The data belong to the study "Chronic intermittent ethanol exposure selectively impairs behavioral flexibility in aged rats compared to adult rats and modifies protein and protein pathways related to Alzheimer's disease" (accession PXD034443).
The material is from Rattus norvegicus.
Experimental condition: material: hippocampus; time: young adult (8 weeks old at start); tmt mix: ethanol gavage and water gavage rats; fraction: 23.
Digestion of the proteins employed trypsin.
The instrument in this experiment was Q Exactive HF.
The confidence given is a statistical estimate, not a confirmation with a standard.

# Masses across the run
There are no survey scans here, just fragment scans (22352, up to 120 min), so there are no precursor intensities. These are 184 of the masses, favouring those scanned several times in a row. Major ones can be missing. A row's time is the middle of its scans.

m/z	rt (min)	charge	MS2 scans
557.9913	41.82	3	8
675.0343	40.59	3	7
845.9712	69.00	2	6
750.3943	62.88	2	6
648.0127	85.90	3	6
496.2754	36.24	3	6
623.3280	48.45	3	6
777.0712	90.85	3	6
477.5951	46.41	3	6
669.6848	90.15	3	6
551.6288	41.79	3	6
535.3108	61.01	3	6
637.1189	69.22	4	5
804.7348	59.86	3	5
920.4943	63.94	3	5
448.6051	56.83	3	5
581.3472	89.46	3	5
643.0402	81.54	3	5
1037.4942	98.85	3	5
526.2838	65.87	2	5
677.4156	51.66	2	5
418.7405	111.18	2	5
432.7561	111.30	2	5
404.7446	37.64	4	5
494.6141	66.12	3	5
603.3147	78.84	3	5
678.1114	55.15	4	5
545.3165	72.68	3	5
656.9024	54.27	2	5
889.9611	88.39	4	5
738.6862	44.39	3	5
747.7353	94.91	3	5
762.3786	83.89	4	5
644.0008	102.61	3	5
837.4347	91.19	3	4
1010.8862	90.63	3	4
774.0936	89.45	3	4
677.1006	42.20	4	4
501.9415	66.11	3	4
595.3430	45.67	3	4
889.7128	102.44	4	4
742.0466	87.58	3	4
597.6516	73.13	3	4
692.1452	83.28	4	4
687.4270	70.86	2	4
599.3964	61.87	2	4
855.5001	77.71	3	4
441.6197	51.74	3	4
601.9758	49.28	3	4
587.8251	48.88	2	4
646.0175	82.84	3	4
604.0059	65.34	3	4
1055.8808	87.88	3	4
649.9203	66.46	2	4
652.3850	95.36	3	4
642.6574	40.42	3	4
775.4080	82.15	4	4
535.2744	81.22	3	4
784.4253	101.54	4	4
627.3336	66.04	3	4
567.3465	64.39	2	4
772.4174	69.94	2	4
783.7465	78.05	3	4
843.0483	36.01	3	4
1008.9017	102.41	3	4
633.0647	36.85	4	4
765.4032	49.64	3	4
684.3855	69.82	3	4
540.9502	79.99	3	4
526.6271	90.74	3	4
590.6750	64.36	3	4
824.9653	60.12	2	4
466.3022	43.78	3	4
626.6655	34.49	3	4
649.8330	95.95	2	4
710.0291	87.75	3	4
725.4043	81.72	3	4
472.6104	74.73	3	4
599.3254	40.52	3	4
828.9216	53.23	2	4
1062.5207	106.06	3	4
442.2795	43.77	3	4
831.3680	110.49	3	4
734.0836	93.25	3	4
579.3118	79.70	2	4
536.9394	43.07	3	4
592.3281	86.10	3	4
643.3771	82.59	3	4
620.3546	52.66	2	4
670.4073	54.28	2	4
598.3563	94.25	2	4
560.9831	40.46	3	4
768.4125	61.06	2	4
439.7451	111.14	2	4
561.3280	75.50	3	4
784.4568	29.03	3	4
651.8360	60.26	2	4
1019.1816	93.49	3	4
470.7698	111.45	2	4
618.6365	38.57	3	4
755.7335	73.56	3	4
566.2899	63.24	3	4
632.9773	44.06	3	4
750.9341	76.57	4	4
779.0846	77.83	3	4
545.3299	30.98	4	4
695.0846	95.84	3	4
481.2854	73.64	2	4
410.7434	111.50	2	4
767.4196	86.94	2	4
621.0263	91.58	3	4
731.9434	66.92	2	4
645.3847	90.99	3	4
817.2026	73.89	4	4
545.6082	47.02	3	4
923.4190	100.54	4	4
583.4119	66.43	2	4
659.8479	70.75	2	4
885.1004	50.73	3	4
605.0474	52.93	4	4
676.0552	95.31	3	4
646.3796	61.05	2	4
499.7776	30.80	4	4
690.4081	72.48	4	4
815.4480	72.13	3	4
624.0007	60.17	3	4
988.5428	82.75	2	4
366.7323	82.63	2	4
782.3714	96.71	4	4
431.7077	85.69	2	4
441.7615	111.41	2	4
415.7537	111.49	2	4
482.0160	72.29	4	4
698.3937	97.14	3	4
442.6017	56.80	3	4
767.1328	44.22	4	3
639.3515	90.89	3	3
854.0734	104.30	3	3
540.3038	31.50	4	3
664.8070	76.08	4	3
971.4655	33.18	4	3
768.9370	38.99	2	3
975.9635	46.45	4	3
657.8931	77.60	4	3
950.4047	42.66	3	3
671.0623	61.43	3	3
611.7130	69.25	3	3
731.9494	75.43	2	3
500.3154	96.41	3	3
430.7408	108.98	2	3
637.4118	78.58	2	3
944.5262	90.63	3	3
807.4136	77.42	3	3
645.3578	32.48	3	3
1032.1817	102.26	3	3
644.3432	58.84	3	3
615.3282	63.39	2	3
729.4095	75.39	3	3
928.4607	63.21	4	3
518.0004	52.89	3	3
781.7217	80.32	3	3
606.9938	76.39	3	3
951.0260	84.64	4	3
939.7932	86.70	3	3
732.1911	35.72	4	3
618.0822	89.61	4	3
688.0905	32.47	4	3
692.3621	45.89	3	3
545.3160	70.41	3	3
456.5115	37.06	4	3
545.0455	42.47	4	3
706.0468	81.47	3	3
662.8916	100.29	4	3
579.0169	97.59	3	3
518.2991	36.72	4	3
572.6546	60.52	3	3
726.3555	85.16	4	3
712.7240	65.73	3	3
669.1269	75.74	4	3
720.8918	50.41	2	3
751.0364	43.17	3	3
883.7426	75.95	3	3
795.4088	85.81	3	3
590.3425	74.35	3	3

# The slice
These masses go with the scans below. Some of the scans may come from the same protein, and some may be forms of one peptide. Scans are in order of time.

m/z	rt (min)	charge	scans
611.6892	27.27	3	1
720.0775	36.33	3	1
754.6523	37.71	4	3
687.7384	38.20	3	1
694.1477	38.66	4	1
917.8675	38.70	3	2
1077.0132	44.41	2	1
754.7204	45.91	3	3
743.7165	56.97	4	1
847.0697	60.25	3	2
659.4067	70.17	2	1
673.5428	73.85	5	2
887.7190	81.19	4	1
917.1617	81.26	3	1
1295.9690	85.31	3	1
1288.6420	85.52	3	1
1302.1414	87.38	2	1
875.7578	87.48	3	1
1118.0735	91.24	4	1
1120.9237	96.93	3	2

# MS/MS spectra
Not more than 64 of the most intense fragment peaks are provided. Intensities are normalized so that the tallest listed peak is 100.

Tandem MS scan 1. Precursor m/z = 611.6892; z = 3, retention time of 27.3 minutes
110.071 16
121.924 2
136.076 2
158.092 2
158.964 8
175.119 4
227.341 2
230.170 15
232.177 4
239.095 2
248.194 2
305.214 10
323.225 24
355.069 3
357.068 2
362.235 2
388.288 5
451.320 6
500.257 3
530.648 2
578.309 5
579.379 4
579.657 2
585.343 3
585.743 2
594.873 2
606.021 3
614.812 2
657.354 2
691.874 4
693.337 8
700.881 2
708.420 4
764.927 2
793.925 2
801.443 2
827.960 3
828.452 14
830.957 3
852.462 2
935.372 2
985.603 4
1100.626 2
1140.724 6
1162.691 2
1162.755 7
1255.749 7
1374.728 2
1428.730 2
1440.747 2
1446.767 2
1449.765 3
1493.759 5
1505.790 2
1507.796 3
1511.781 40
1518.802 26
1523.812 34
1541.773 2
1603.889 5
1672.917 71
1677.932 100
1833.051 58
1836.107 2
Proposed peptides:
1. [+304.2071]-GTDDK[+304.2071]EQK[+304.2071] (0.90)
Protein: Microtubule-associated protein 1A (Map1a, P34926)
Peak labels: 1833.051: precursor, 305.214: tag ion, 693.337: b4, 1255.749: y5, 451.320: y1, 1140.724: y4, 578.309: b3, 708.420: y3, 691.874: b7²⁺, 579.379: y2, 362.235: b1

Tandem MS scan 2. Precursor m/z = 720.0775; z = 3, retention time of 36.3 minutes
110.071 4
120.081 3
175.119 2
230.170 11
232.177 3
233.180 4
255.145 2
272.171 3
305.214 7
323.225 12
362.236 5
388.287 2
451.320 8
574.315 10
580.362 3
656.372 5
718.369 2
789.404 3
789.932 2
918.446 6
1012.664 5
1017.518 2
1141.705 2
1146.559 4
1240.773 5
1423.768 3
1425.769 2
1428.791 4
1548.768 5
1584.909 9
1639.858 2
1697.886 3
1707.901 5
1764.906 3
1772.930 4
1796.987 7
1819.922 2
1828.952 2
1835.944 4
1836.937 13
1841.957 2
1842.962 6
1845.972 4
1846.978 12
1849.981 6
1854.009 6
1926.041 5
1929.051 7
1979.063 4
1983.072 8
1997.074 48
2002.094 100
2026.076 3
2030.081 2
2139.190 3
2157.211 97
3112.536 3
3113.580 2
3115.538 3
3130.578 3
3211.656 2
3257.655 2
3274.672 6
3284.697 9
Proposed peptides:
1. [+304.2071]-GPDSGAEVEK[+304.2071]EK[+304.2071] (0.99)
Protein: Microtubule-associated protein 1A (Map1a, P34926)
Peak labels: 574.315: b3, 1584.909: y9, 451.320: y1, 1796.987: y11, 305.214: tag ion, 918.446: b7, 1707.901: b11, 1012.664: y3, 362.236: b1, 1240.773: y5, 1146.559: b9, 580.362: y2, 789.404: b6, 1141.705: y4, 1017.518: b8, 789.932: b10²⁺, 718.369: b5

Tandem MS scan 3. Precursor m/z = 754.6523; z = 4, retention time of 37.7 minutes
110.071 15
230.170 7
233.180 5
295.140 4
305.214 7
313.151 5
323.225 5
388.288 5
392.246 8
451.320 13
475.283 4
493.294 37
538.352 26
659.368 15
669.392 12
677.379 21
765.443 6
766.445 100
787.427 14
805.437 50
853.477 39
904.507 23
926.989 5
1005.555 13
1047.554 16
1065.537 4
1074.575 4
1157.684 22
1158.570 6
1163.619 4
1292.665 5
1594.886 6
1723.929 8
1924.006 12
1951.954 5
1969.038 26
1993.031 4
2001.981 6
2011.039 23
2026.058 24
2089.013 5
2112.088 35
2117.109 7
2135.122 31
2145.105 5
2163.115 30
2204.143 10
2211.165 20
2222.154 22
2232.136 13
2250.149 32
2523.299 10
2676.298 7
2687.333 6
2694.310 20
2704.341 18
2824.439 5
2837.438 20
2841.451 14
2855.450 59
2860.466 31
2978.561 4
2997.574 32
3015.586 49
Proposed peptides:
1. [+304.2071]-STPSQVTSAEEK[+304.2071]DGHSPMSK[+304.2071] (0.99)
Protein: Microtubule-associated protein 1A (Map1a, P34926)
Peak labels: 766.445: y4, 805.437: b5, 3015.586: precursor, 853.477: y5, 493.294: b2, 2112.088: y14, 2250.149: b16, 2135.122: a15, 2163.115: b15, 1969.038: b13, 538.352: y2, 2026.058: b14, 2011.039: y13, 904.507: b6, 2222.154: a16, 677.379: b4, 2211.165: y15, 1047.554: y7, 659.368: b4-H2O, 110.071: imm(H), 787.427: b5-H2O, 451.320: y1, 2232.136: b16-H2O, 1005.555: b7, 1924.006: y12, 669.392: y3, 2523.299: y18, 1723.929: y10, 392.246: b1, 305.214: tag ion, 1594.886: y9, 2145.105: b15-H2O, 926.989: y11²⁺, 313.151: internal PSQ, 1292.665: b10, 295.140: internal PSQ-H2O, 475.283: b2-H2O, 1163.619: b9, 1074.575: b8-H2O, 1993.031: y13-H2O

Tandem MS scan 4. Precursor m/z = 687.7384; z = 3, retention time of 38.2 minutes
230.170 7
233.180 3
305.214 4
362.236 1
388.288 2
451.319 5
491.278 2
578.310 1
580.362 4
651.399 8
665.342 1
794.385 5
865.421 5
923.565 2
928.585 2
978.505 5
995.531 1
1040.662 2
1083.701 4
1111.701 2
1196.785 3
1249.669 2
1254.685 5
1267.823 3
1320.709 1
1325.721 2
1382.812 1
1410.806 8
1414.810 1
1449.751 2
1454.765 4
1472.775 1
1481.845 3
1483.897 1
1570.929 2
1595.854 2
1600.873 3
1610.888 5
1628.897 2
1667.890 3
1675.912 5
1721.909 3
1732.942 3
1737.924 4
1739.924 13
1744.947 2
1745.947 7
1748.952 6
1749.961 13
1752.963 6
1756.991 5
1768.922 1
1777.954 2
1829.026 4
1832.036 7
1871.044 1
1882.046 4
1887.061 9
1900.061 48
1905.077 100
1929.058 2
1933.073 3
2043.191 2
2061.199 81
Proposed peptides:
1. [+304.2071]-GESSEALK[+304.2071]AEK[+304.2071] (0.99)
Protein: Microtubule-associated protein 1A (Map1a, P34926)
Peak labels: 2061.199: precursor, 1410.806: b8, 651.399: y3, 865.421: b6, 794.385: b5, 451.319: y1, 1610.888: b10, 978.505: b7, 1083.701: y4, 305.214: tag ion, 580.362: y2, 1267.823: y6, 1481.845: b9, 1196.785: y5, 1570.929: y9, 491.278: b2, 1483.897: y8, 665.342: b4, 578.310: b3, 1382.812: a8, 362.236: b1

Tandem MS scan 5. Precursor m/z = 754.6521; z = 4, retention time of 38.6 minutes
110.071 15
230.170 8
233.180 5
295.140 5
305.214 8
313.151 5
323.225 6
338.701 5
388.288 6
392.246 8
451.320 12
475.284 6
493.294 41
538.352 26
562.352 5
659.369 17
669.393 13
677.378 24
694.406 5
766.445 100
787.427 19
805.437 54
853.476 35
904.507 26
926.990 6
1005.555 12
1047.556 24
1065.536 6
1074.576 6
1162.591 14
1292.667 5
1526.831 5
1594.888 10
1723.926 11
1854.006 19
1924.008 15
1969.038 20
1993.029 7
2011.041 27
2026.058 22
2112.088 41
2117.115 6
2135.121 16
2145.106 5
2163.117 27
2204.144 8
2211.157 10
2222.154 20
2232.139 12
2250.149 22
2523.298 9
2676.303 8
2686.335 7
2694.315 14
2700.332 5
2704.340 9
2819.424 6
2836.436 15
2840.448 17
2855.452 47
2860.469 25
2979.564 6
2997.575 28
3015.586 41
The same precursor as scan 3. The peaks in common include that scan's y9, y10, y11²⁺, y12, y13, y14, y15 and y18.
Proposed peptides:
1. [+304.2071]-STPSQVTSAEEK[+304.2071]DGHSPMSK[+304.2071] (0.99)
Protein: Microtubule-associated protein 1A (Map1a, P34926)
Peak labels: 766.445: y4, 805.437: b5, 2112.088: y14, 493.294: b2, 3015.586: precursor, 853.476: y5, 2163.117: b15, 2011.041: y13, 538.352: y2, 904.507: b6, 1047.556: y7, 677.378: b4, 2026.058: b14, 2250.149: b16, 2222.154: a16, 1969.038: b13, 1854.006: b12, 787.427: b5-H2O, 659.369: b4-H2O, 2135.121: a15, 1924.008: y12, 110.071: imm(H), 1162.591: y8, 669.393: y3, 2232.139: b16-H2O, 451.320: y1, 1005.555: b7, 1723.926: y10, 1594.888: y9, 2211.157: y15, 2523.298: y18, 305.214: tag ion, 392.246: b1, 1993.029: y13-H2O, 475.284: b2-H2O, 1074.576: b8-H2O, 926.990: y11²⁺, 313.151: internal PSQ, 2145.106: b15-H2O, 295.140: internal PSQ-H2O, 1292.667: b10, 562.352: a3

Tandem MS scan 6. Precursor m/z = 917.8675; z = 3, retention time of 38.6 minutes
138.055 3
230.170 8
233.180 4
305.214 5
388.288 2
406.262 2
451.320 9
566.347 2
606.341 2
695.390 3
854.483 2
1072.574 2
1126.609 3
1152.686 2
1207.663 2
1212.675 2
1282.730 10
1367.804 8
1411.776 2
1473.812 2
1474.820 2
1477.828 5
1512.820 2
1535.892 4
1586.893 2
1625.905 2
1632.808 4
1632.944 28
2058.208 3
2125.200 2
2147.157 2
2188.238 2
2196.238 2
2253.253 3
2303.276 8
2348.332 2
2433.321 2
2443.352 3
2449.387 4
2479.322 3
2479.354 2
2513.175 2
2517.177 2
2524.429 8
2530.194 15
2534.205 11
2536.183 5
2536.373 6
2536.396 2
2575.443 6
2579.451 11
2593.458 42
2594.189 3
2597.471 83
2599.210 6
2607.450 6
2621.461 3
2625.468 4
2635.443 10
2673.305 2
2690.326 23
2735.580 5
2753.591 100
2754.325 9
Proposed peptides:
1. [+304.2071]-TAEQK[+304.2071]DETLK[+304.2071]EDK[+304.2071] (0.90)
Protein: Microtubule-associated protein 1A (Map1a, P34926)
Peak labels: 451.320: y1, 305.214: tag ion, 695.390: y3, 606.341: b3, 566.347: y2, 406.262: b1

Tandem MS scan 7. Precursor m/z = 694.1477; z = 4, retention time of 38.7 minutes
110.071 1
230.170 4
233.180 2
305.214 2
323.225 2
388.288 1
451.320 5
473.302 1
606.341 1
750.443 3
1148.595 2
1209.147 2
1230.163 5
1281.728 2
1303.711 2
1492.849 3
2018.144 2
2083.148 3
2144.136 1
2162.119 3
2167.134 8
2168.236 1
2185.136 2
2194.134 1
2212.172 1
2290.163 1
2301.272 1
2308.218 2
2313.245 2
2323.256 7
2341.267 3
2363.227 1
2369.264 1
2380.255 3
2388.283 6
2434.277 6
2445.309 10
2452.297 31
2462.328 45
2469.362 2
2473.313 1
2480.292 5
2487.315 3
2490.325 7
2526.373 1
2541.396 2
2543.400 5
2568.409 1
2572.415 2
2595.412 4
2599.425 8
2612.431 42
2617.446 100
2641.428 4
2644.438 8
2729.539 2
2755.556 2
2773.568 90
Proposed peptides: none found

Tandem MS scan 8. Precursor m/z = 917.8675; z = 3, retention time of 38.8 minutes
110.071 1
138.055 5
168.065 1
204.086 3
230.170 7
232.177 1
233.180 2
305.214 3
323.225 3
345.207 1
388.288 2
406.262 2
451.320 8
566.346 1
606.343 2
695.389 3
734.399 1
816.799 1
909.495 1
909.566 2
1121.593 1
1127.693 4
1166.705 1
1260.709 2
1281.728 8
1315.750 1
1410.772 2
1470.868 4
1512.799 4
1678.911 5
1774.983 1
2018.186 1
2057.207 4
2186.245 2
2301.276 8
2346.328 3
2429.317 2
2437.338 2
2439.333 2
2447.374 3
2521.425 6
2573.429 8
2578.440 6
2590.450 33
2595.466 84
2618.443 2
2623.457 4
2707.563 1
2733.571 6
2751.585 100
The same precursor as scan 6 and at about the same time. Shared peaks include that scan's b1, b3, y1, y2 and y3.
Proposed peptides:
1. [+304.2071]-TAEQK[+304.2071]DETLK[+304.2071]EDK[+304.2071] (0.99)
Protein: Microtubule-associated protein 1A (Map1a, P34926)
Peak labels: 2751.585: precursor, 2301.276: b12, 451.320: y1, 1281.728: b6, 1470.868: y7, 2057.207: b10, 1127.693: y4, 305.214: tag ion, 695.389: y3, 2346.328: y12, 2186.245: b11, 1410.772: b7, 406.262: b1, 606.343: b3, 566.346: y2, 2018.186: y9, 734.399: b4, 1166.705: b5

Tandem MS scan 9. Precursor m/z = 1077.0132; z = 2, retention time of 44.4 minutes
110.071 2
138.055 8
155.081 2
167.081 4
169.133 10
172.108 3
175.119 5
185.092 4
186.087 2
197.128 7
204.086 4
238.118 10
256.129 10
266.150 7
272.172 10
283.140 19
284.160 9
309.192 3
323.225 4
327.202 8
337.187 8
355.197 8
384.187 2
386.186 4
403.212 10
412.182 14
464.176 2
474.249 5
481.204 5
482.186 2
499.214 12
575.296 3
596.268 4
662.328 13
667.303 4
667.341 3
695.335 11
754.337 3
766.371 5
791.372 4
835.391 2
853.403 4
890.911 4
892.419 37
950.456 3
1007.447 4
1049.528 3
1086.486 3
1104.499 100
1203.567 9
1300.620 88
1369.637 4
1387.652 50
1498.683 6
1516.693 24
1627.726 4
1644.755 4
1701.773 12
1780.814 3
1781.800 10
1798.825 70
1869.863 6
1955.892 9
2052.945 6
Proposed peptides:
1. VPSAPGQESPVPDTESTAPMR (0.99)
Protein: Microtubule-associated protein 1A (Map1a, P34926)
Peak labels: 1104.499: y10, 1300.620: y12, 1798.825: y17, 1387.652: y13, 892.419: y8, 1516.693: y14, 283.140: internal PGQ, 412.182: internal PGQE, 662.328: y6, 499.214: internal PGQES, 1701.773: y16, 403.212: y3, 238.118: internal PSA-H2O, 256.129: internal PSA, 169.133: a2, 1781.800: y17-NH3, 284.160: b3, 1203.567: y11, 337.187: b4-H2O, 355.197: b4, 327.202: a4, 197.128: b2, 266.150: b3-H2O, 1869.863: y18, 1498.683: y14-H2O, 766.371: b8, 474.249: y4, 175.119: y1, 1007.447: y9, 596.268: internal PGQESP, 185.092: internal PS, 386.186: y3-NH3, 1369.637: y13-H2O, 791.372: y7, 1627.726: y15-NH3, 1644.755: y15, 890.911: y17-H2O²⁺, 853.403: b9, 167.081: internal PS-H2O, 575.296: y5, 950.456: b10, 1049.528: b11, 1086.486: y10-H2O, 1780.814: y17-H2O, 835.391: b9-H2O, 186.087: internal GQ, 155.081: internal PG

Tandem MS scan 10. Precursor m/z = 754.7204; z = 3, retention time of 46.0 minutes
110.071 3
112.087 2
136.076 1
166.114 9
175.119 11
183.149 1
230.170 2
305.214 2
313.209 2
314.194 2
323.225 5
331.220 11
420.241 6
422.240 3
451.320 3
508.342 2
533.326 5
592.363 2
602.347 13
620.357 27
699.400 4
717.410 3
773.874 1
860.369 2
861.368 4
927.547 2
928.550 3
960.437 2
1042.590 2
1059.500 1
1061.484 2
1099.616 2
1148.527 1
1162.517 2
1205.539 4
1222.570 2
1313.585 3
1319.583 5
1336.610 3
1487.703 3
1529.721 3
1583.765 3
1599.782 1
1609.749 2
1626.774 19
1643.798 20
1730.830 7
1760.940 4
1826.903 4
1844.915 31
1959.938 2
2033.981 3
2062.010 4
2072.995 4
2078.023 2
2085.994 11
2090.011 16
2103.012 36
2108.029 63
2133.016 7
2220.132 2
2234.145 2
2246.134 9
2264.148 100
Proposed peptides:
1. [+304.2071]-DLSPPLNGSTVSC[+57.0215]SPDRR (0.90)
Protein: Microtubule-associated protein 1A (Map1a, P34926)
Peak labels: 620.357: b3, 602.347: b3-H2O, 331.220: y2, 175.119: y1, 166.114: y2²⁺, 420.241: b1, 533.326: b2, 699.400: b4-H2O, 717.410: b4, 314.194: y2-NH3, 313.209: y2-H2O, 860.369: y7-NH3, 592.363: a3, 305.214: tag ion, 112.087: imm(R-NH3), 927.547: b6, 1059.500: y9-H2O

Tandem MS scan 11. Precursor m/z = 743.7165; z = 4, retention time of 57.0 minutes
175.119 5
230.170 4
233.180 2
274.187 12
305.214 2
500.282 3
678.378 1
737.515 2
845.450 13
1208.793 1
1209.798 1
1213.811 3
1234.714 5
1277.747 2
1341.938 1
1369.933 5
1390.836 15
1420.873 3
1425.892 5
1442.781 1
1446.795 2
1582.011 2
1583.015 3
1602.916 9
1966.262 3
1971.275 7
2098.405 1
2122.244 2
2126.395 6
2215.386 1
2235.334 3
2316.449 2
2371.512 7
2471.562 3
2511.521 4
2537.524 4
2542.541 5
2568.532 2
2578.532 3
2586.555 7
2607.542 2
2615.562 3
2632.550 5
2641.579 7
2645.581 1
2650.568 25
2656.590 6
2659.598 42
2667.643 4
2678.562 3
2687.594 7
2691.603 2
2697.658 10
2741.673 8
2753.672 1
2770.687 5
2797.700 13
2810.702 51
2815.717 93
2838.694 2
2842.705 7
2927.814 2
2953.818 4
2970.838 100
Proposed peptides:
1. [+304.2071]-K[+304.2071]LSK[+304.2071]PDLK[+304.2071]PFTPEVR (0.99)
Protein: Microtubule-associated protein 1A (Map1a, P34926)
Peak labels: 1390.836: y9, 845.450: y7, 274.187: y2, 1602.916: y11, 2371.512: b10, 1369.933: b4, 175.119: y1, 1583.015: b6 iso1, 2235.334: y14, 500.282: y4, 737.515: b1, 1582.011: b6, 305.214: tag ion, 2122.244: y13, 1277.747: y8, 1341.938: a4

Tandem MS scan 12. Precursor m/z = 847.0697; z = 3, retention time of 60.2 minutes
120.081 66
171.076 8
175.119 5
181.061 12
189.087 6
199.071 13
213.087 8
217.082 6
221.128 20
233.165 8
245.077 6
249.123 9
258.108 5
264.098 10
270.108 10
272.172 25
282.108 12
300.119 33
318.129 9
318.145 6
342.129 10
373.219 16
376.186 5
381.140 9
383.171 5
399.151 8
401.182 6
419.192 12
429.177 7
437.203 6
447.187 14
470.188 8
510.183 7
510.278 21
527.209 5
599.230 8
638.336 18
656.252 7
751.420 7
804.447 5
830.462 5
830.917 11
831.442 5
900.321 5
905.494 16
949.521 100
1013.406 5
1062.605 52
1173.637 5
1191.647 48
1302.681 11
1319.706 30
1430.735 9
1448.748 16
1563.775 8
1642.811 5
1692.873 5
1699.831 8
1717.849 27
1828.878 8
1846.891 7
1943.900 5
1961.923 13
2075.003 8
Proposed peptides:
1. ESTFLDEGPDEQEITPLQHTPR (0.99)
Protein: Microtubule-associated protein 1A (Map1a, P34926)
Peak labels: 949.521: y8, 120.081: imm(F), 1062.605: y9, 1191.647: y10, 300.119: b3-H2O, 1319.706: y11, 1717.849: y15, 272.172: y2, 510.278: y4, 221.128: internal TF-CO, 638.336: y5, 373.219: y3, 1448.748: y12, 447.187: b4-H2O, 1961.923: y17, 199.071: b2-H2O, 1302.681: y11-NH3, 830.917: y14²⁺, 270.108: internal GPD, 342.129: internal PDE, 318.129: b3, 1430.735: y12-H2O, 249.123: internal TF, 399.151: internal DEGP, 1828.878: y16-H2O, 2075.003: y18, 1699.831: y15-H2O, 213.087: internal PD, 470.188: internal PDEQ, 599.230: internal PDEQE, 1563.775: y13, 1846.891: y16, 751.420: y6, 217.082: b2, 189.087: a2, 245.077: internal DE, 1173.637: y10-H2O, 1943.900: y17-H2O, 258.108: internal EQ, 1642.811: y14-H2O, 830.462: y7-H2O, 175.119: y1, 376.186: internal FLD, 831.442: y7-NH3

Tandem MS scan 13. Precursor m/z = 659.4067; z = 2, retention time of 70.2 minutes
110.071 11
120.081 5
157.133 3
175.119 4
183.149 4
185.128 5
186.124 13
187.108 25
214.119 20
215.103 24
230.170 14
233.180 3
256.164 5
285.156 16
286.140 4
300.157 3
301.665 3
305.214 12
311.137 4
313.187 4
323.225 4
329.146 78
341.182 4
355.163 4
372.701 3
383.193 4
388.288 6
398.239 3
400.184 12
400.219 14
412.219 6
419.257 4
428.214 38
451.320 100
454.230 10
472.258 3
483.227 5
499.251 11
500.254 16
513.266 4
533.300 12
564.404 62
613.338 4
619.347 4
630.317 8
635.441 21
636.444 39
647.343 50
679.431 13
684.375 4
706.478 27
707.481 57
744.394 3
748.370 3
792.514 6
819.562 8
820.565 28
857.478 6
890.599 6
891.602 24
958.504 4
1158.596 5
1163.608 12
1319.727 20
Proposed peptides:
1. DVNVAIAAIK[+304.2071] (0.99)
Protein: Tubulin alpha-8 chain (Tuba8, Q6AY56)
Peak labels: 451.320: y1, 329.146: b3, 564.404: y2, 428.214: b4, 706.478: y4, 187.108: a2, 215.103: b2, 635.441: y3, 214.119: internal VN, 285.156: internal NVA, 400.219: a4, 186.124: internal VN-CO, 305.214: tag ion, 499.251: b5, 819.562: y5, 890.599: y6, 256.164: internal AIA, 185.128: internal AI, 313.187: internal VNV, 311.137: b3-H2O, 157.133: internal AI-CO, 398.239: internal NVAI

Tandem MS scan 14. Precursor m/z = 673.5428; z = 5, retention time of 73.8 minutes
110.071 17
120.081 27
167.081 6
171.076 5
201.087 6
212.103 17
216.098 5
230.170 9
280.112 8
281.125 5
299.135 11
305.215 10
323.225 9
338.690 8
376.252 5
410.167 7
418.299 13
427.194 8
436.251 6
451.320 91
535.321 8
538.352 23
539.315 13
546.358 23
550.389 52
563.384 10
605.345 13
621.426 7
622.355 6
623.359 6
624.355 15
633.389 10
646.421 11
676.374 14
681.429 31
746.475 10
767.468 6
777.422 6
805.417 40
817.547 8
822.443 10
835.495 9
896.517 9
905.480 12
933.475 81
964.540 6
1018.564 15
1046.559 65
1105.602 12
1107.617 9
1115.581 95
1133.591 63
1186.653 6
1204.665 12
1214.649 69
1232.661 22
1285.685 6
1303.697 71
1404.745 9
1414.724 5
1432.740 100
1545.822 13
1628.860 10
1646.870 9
Proposed peptides:
1. [+304.2071]-AYHEQLSVAEITSSC[+57.0215]FEPNSQMVK[+304.2071] (0.99)
Protein: Tubulin alpha-8 chain (Tuba8, Q6AY56)
Peak labels: 1432.740: b10, 1115.581: b7-H2O, 451.320: y1, 933.475: b5, 1303.697: b9, 1214.649: b8-H2O, 1046.559: b6, 1133.591: b7, 550.389: y2, 805.417: b4, 681.429: y3, 120.081: imm(F), 1232.661: b8, 212.103: internal PN, 110.071: imm(H), 1018.564: a6, 676.374: b3, 1545.822: b11, 539.315: b2, 1105.602: a7, 905.480: a5, 1204.665: a8, 299.135: internal PNS, 305.215: tag ion, 1628.860: b12-H2O, 896.517: y5, 1404.745: a10, 1107.617: y7, 1646.870: b12, 338.690: b3²⁺, 427.194: internal PNSQ, 1285.685: b9-H2O, 777.422: a4, 201.087: internal AE, 1414.724: b10-H2O, 216.098: internal SQ, 376.252: b1, 281.125: internal PNS-H2O

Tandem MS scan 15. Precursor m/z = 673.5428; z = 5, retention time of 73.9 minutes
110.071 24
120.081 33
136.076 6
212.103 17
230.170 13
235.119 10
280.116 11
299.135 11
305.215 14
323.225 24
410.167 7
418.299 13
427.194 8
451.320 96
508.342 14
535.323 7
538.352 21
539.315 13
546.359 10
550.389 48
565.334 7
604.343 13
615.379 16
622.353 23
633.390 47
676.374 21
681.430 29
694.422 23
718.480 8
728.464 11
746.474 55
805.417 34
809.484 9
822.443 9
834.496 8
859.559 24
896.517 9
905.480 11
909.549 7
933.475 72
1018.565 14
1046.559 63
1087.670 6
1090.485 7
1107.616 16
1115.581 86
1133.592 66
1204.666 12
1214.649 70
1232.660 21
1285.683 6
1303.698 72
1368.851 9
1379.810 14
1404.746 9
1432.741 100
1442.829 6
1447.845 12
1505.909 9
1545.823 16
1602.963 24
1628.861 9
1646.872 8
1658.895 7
The same precursor as scan 14 and at about the same time. Recurring here: scan 14's b10, b11, b12, y1, y2, y3, y5 and y7.
Proposed peptides:
1. [+304.2071]-AYHEQLSVAEITSSC[+57.0215]FEPNSQMVK[+304.2071] (0.99)
Protein: Tubulin alpha-8 chain (Tuba8, Q6AY56)
Peak labels: 1432.741: b10, 451.320: y1, 1115.581: b7-H2O, 933.475: b5, 1303.698: b9, 1214.649: b8-H2O, 1133.592: b7, 1046.559: b6, 550.389: y2, 805.417: b4, 120.081: imm(F), 681.430: y3, 110.071: imm(H), 676.374: b3, 1232.660: b8, 212.103: internal PN, 1545.823: b11, 1107.616: y7, 305.215: tag ion, 1018.565: a6, 539.315: b2, 1204.666: a8, 299.135: internal PNS, 905.480: a5, 1404.746: a10, 809.484: y4, 1628.861: b12-H2O, 896.517: y5, 1646.872: b12, 427.194: internal PNSQ, 136.076: imm(Y), 1285.683: b9-H2O

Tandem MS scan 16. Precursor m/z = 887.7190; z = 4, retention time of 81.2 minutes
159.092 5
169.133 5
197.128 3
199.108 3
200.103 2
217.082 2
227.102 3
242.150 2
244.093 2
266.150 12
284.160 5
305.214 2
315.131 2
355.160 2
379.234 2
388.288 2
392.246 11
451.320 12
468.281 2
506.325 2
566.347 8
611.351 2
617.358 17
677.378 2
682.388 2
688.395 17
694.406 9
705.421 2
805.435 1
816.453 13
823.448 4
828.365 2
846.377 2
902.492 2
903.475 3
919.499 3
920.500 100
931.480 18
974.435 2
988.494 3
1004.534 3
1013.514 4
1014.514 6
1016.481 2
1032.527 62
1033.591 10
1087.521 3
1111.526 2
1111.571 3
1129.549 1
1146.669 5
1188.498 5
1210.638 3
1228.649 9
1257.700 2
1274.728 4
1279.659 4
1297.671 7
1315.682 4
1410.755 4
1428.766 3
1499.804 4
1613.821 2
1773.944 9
Proposed peptides:
1. [+304.2071]-SPQAQDTPVSIAGGQTGC[+57.0215]TIQLLPEQDK[+304.2071] (0.99)
Protein: a variant or close relative of Microtubule-associated protein 1A (Map1a, P34926)
Peak labels: 920.500: y5, 1032.527: b7, 931.480: b6, 688.395: b4, 617.358: b3, 816.453: b5, 266.150: internal PVS-H2O, 451.320: y1, 392.246: b1, 1033.591: y6, 694.406: y3, 1228.649: b9, 566.347: y2, 1297.671: b10-H2O, 1014.514: b7-H2O, 169.133: internal PV-CO, 1146.669: y7, 284.160: internal PVS, 1410.755: b11-H2O, 1315.682: b10, 823.448: y4, 1274.728: y8, 1499.804: b12, 197.128: internal PV, 227.102: internal PE, 1111.571: b8-H2O, 1004.534: a7, 903.475: y5-NH3, 1210.638: b9-H2O, 1428.766: b11, 199.108: internal TP, 677.378: y3-NH3, 242.150: internal IQ, 244.093: internal QD, 1257.700: y8-NH3, 315.131: internal AQD, 217.082: internal DT, 355.160: internal PEQ, 200.103: internal QA, 305.214: tag ion, 468.281: internal PVSIA, 902.492: y5-H2O, 805.435: y4-H2O

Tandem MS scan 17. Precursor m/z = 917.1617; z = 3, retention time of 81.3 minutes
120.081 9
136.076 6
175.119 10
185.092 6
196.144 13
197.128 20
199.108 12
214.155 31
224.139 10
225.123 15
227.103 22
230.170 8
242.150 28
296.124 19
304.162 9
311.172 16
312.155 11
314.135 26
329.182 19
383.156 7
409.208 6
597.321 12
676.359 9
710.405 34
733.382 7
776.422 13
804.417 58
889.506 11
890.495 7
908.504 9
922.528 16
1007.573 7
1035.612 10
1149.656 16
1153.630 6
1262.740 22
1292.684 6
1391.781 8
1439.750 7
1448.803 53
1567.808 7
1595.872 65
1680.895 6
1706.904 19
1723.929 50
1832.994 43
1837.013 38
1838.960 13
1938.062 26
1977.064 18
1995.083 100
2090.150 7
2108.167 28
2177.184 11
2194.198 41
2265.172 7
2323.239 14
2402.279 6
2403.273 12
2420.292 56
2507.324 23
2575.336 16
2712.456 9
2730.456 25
Proposed peptides:
1. QLSPESLGTLQFGELNLGK[+304.2071]EER (0.99)
Protein: Microtubule-associated protein 1A (Map1a, P34926)
Peak labels: 1995.083: y15, 1595.872: y11, 1448.803: y10, 1723.929: y12, 1837.013: y13, 214.155: a2, 2108.167: y16, 242.150: b2, 314.135: internal SPE, 1938.062: y14, 227.103: internal PE, 1262.740: y8, 296.124: internal SPE-H2O, 329.182: b3, 1706.904: y12-NH3, 1977.064: y15-H2O, 311.172: b3-H2O, 1149.656: y7, 922.528: y5, 2575.336: b21, 225.123: b2-NH3, 199.108: internal PE-CO, 2403.273: y19-H2O, 312.155: b3-NH3, 2177.184: y17-H2O, 224.139: b2-H2O, 1035.612: y6, 175.119: y1, 304.162: y2, 120.081: imm(F), 1391.781: y9, 2090.150: y16-H2O, 185.092: internal SP, 409.208: b4-NH3, 1153.630: y18-H2O²⁺

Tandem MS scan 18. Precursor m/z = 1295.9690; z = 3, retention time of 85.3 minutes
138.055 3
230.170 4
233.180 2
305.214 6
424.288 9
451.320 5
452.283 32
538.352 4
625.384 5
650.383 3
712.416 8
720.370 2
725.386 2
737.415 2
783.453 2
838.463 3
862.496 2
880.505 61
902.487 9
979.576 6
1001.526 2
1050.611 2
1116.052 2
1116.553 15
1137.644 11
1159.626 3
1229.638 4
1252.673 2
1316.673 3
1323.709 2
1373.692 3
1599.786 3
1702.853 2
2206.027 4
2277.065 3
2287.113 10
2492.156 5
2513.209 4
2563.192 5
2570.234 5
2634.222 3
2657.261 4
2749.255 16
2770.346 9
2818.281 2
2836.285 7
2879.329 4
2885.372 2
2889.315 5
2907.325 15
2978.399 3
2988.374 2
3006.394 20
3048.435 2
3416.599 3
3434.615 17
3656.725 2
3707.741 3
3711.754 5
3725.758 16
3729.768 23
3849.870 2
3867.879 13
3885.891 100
Proposed peptides:
1. [+304.2071]-FPTSTYDLSGPEGPGPFEASQAADSAVPASSSK[+304.2071] plus a sodium ion in place of a proton (+21.982 Da), site not determined (0.90)
Protein: Microtubule-associated protein 1A (Map1a, P34926)
Peak labels: 3885.891: precursor, 880.505: y6, 452.283: b1, 3006.394: b27, 3434.615: y32, 2749.255: b24, 2907.325: b26, 1116.553: b7, 1137.644: y9, 2287.113: y21, 2770.346: y26, 424.288: a1, 712.416: y4, 2836.285: b25, 979.576: y7, 305.214: tag ion, 2889.315: b26-H2O, 2570.234: y24, 2563.192: b22, 451.320: y1, 2492.156: b21, 625.384: y3, 1229.638: b8, 538.352: y2, 2206.027: b18, 2657.261: y25, 2879.329: a26, 2513.209: y23, 3416.599: y32-H2O, 1599.786: b12, 1316.673: b9, 2634.222: b23, 2277.065: b19, 2978.399: a27, 650.383: b3, 838.463: b5, 1373.692: b10, 2988.374: b27-H2O, 2818.281: b25-H2O, 1252.673: y10, 862.496: y6-H2O, 1001.526: b6, 1050.611: y8, 2885.372: y27, 783.453: y5, 737.415: b4, 3048.435: y28, 1323.709: y11

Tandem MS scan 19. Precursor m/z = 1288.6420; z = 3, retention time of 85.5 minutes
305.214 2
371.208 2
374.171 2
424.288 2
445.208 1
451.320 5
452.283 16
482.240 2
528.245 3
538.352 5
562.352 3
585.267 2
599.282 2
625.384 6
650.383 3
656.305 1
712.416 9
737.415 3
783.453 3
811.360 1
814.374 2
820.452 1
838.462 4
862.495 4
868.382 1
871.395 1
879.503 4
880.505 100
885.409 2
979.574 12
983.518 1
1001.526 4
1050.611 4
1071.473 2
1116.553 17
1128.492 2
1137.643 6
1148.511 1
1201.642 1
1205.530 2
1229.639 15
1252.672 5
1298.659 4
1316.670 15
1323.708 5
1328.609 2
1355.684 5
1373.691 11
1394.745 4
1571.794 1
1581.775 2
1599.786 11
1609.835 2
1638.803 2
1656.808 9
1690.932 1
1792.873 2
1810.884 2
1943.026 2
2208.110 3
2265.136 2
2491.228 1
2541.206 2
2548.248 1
Relative to scan 18, the neutral mass is about 21.98 Da lighter. Recurring here: scan 18's y4, y5, y6, y7, y8, y9, y10 and y11. Moved by the same mass: scan 18's b22 to 2541.206, y21 to 2265.136, y23 to 2491.228, y24 to 2548.248.
Proposed peptides:
1. [+304.2071]-FPTSTYDLSGPEGPGPFEASQAADSAVPASSSK[+304.2071] (0.99)
Protein: Microtubule-associated protein 1A (Map1a, P34926)
Peak labels: 880.505: y6, 1116.553: b7, 452.283: b1, 1229.639: b8, 1316.670: b9, 979.574: y7, 1373.691: b10, 1599.786: b12, 712.416: y4, 1656.808: b13, 1137.643: y9, 625.384: y3, 1252.672: y10, 1323.708: y11, 538.352: y2, 451.320: y1, 1355.684: b10-H2O, 1001.526: b6, 1050.611: y8, 838.462: b5, 862.495: y6-H2O, 1394.745: y12, 1298.659: b9-H2O, 783.453: y5, 650.383: b3, 737.415: b4, 2208.110: y20, 528.245: internal PGPFE, 2265.136: y21, 424.288: a1, 1810.884: b15, 1792.873: b15-H2O, 599.282: internal PGPFEA, 1581.775: b12-H2O, 374.171: internal PFE, 305.214: tag ion, 1609.835: y14, 1638.803: b13-H2O, 2541.206: b22, 445.208: internal PFEA, 1571.794: a12, 2491.228: y23, 2548.248: y24, 820.452: b5-H2O, 1201.642: a8, 983.518: b6-H2O

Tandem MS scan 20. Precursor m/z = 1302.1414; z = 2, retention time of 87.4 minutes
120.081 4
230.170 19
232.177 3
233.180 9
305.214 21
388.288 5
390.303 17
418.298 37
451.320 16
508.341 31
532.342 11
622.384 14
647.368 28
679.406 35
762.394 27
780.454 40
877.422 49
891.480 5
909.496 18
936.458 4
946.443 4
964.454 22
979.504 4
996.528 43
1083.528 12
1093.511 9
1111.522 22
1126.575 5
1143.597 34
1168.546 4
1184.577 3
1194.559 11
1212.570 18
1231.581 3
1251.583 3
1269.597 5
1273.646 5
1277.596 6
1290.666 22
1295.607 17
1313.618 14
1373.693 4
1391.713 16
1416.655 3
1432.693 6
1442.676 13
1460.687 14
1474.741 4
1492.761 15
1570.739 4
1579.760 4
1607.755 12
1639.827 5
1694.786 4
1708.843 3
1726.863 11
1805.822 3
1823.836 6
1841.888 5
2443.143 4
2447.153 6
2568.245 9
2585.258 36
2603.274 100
Proposed peptides:
1. [+304.2071]-INDDDSFTTFFSETGNGK[+304.2071] (0.99)
Protein: Tubulin alpha-8 chain (Tuba8, Q6AY56)
Peak labels: 2603.274: precursor, 877.422: b5, 996.528: y7, 780.454: y5, 418.298: b1, 679.406: y4, 1143.597: y8, 508.341: y2, 647.368: b3, 762.394: b4, 1111.522: b7, 1290.666: y9, 964.454: b6, 305.214: tag ion, 1212.570: b8, 909.496: y6, 390.303: a1, 1295.607: b9-H2O, 1391.713: y10, 451.320: y1, 1492.761: y11, 1313.618: b9, 622.384: y3, 1460.687: b10, 1442.676: b10-H2O, 1607.755: b11, 1083.528: a7, 1726.863: y13, 1194.559: b8-H2O, 532.342: b2, 1432.693: a10, 1823.836: b13, 891.480: y6-H2O, 1841.888: y14, 1273.646: y9-NH3, 1126.575: y8-NH3, 1639.827: y12, 979.504: y7-NH3, 946.443: b6-H2O, 1373.693: y10-H2O, 1474.741: y11-H2O, 1694.786: b12, 1579.760: a11, 936.458: a6, 120.081: imm(F), 1708.843: y13-H2O, 1805.822: b13-H2O, 1184.577: a8

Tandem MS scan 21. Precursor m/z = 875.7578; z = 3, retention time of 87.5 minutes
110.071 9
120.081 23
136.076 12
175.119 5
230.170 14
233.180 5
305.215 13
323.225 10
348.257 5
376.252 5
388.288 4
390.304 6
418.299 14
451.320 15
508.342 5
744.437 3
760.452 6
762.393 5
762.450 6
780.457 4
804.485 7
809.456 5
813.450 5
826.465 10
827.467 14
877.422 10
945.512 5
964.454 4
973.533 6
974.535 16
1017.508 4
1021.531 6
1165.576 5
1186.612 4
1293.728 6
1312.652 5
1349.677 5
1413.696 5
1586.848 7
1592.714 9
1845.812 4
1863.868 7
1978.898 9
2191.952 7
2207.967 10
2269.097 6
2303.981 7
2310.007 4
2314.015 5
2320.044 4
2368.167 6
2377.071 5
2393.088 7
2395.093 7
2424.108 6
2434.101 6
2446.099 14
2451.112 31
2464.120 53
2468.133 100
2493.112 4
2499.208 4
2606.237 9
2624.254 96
Compared with scan 20, this peptide measures about 21.98 Da heavier. The peaks in common include that scan's b1, b4, b5, b6, y1, y2 and y5. Moved by the same mass: scan 20's b13 to 1845.812, y8 to 1165.576, y9 to 1312.652, y10 to 1413.696, y14 to 1863.868.
Proposed peptides:
1. [+304.2071]-INDDDSFTTFFSETGNGK[+304.2071] and a sodium ion in place of a proton (+21.982 Da), position not fixed by the fragments (0.90)
Protein: Tubulin alpha-8 chain (Tuba8, Q6AY56)
Peak labels: 120.081: imm(F), 451.320: y1, 418.299: b1, 305.215: tag ion, 2207.967: y17, 877.422: b5, 1978.898: y15, 1863.868: y14, 762.450: y5-H2O, 390.304: a1, 508.342: y2, 1413.696: y10, 762.393: b4, 1165.576: y8, 1312.652: y9, 1845.812: b13, 780.457: y5, 964.454: b6

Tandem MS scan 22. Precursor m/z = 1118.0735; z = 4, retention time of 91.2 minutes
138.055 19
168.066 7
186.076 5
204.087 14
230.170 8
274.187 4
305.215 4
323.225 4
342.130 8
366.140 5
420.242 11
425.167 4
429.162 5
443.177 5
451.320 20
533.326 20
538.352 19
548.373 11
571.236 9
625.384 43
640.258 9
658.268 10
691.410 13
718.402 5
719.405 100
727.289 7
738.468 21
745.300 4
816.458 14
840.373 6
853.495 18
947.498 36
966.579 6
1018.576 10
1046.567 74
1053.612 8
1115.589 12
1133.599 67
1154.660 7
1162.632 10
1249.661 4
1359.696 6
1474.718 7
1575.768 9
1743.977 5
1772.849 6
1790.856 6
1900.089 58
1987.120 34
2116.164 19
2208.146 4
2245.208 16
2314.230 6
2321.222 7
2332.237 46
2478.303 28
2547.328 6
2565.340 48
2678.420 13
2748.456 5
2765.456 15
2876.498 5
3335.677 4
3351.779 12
Proposed peptides:
1. [+304.2071]-DLWPMVSPEDTQSLSFSEESPSK[+304.2071]ETSLDISSK[+304.2071] (0.99)
Protein: Microtubule-associated protein 1A (Map1a, P34926)
Peak labels: 719.405: b3, 1046.567: b6, 1133.599: b7, 1900.089: y12, 2332.237: y16, 625.384: y3, 947.498: b5, 1987.120: y13, 738.468: y4, 533.326: b2, 451.320: y1, 2116.164: y14, 538.352: y2, 853.495: y5, 2245.208: y15, 816.458: b4, 691.410: a3, 1115.589: b7-H2O, 420.242: b1, 658.268: internal PEDTQS, 1018.576: a6, 571.236: internal PEDTQ, 1575.768: b11, 342.130: internal PED, 1053.612: y7, 1154.660: y8, 1474.718: b10, 1772.849: b13-H2O, 1790.856: b13, 1359.696: b9, 2314.230: y16-H2O, 966.579: y6, 429.162: internal SPED, 443.177: internal PEDT, 2748.456: y20-H2O, 2876.498: y21-H2O, 305.215: tag ion

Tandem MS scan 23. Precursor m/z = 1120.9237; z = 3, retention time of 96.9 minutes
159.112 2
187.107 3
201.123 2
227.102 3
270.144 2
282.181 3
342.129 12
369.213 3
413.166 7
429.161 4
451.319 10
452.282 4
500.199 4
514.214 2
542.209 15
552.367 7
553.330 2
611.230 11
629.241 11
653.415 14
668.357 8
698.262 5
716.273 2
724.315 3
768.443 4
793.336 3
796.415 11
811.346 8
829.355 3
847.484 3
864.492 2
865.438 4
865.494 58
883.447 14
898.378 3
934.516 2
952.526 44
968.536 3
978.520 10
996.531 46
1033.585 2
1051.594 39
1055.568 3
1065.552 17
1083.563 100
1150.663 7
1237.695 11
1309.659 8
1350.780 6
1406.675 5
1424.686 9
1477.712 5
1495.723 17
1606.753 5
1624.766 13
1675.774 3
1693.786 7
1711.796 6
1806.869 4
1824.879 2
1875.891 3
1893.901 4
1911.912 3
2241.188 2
Proposed peptides:
1. [+304.2071]-FTDQSLSPEDAESLSVLSVVSPDTTK[+304.2071] (0.99)
Protein: Microtubule-associated protein 1A (Map1a, P34926)
Peak labels: 1083.563: b7, 865.494: y5, 996.531: b6, 952.526: y6, 1051.594: y7, 1495.723: b11, 1065.552: b7-H2O, 542.209: internal PEDAE, 883.447: b5, 653.415: y3, 1624.766: b12, 342.129: internal PED, 796.415: b4, 629.241: internal PEDAES, 1237.695: y9, 978.520: b6-H2O, 451.319: y1, 1424.686: b10, 1309.659: b9, 668.357: b3, 1693.786: b13-H2O, 413.166: internal PEDA, 1150.663: y8, 552.367: y2, 1711.796: b13, 1350.780: y10, 1606.753: b12-H2O, 1477.712: b11-H2O, 1406.675: b10-H2O, 429.161: internal SPED, 768.443: y4, 1893.901: b15-H2O, 865.438: b5-H2O, 1806.869: b14-H2O, 452.282: b1, 1055.568: a7, 968.536: a6, 847.484: y5-H2O, 1911.912: b15, 227.102: internal PE, 187.107: internal SV, 934.516: y6-H2O, 553.330: b2, 201.123: internal SL, 1033.585: y7-H2O, 1824.879: b14, 159.112: internal SV-CO

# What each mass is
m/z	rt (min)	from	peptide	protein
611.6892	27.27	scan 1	[+304.2071]-GTDDK[+304.2071]EQK[+304.2071]	Map1a
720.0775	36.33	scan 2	[+304.2071]-GPDSGAEVEK[+304.2071]EK[+304.2071]	Map1a
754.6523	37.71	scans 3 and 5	[+304.2071]-STPSQVTSAEEK[+304.2071]DGHSPMSK[+304.2071]	Map1a
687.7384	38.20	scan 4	[+304.2071]-GESSEALK[+304.2071]AEK[+304.2071]	Map1a
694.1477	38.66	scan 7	not assigned	-
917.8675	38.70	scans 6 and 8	[+304.2071]-TAEQK[+304.2071]DETLK[+304.2071]EDK[+304.2071]	Map1a
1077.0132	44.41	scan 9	VPSAPGQESPVPDTESTAPMR	Map1a
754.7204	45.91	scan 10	[+304.2071]-DLSPPLNGSTVSC[+57.0215]SPDRR	Map1a
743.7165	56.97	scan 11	[+304.2071]-K[+304.2071]LSK[+304.2071]PDLK[+304.2071]PFTPEVR	Map1a
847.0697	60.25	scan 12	ESTFLDEGPDEQEITPLQHTPR	Map1a
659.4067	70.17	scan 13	DVNVAIAAIK[+304.2071]	Tuba8
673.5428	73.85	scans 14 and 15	[+304.2071]-AYHEQLSVAEITSSC[+57.0215]FEPNSQMVK[+304.2071]	Tuba8
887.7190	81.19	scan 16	[+304.2071]-SPQAQDTPVSIAGGQTGC[+57.0215]TIQLLPEQDK[+304.2071]	a variant or close relative of Map1a
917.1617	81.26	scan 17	QLSPESLGTLQFGELNLGK[+304.2071]EER	Map1a
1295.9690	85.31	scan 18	[+304.2071]-FPTSTYDLSGPEGPGPFEASQAADSAVPASSSK[+304.2071] and a sodium ion in place of a proton (+21.982 Da), position not fixed by the fragments	Map1a
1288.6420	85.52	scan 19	[+304.2071]-FPTSTYDLSGPEGPGPFEASQAADSAVPASSSK[+304.2071]	Map1a
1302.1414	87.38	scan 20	[+304.2071]-INDDDSFTTFFSETGNGK[+304.2071]	Tuba8
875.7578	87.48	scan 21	[+304.2071]-INDDDSFTTFFSETGNGK[+304.2071], carrying a sodium ion in place of a proton (+21.982 Da) at an undetermined site	Tuba8
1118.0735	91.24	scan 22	[+304.2071]-DLWPMVSPEDTQSLSFSEESPSK[+304.2071]ETSLDISSK[+304.2071]	Map1a
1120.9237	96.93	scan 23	[+304.2071]-FTDQSLSPEDAESLSVLSVVSPDTTK[+304.2071]	Map1a

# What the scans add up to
- Scans 1, 2, 3, 4, 5, 6, 8, 9, 10, 11, 12, 16, 17, 18, 19, 22 and 23: 14 peptides of Microtubule-associated protein 1A (Map1a, P34926) or of its close relatives.
- Scans 13, 14, 15, 20 and 21: 3 peptides of Tubulin alpha-8 chain (Tuba8, Q6AY56). These scans cover residues 43-60, 281-304 and 327-336 of its 449 residues.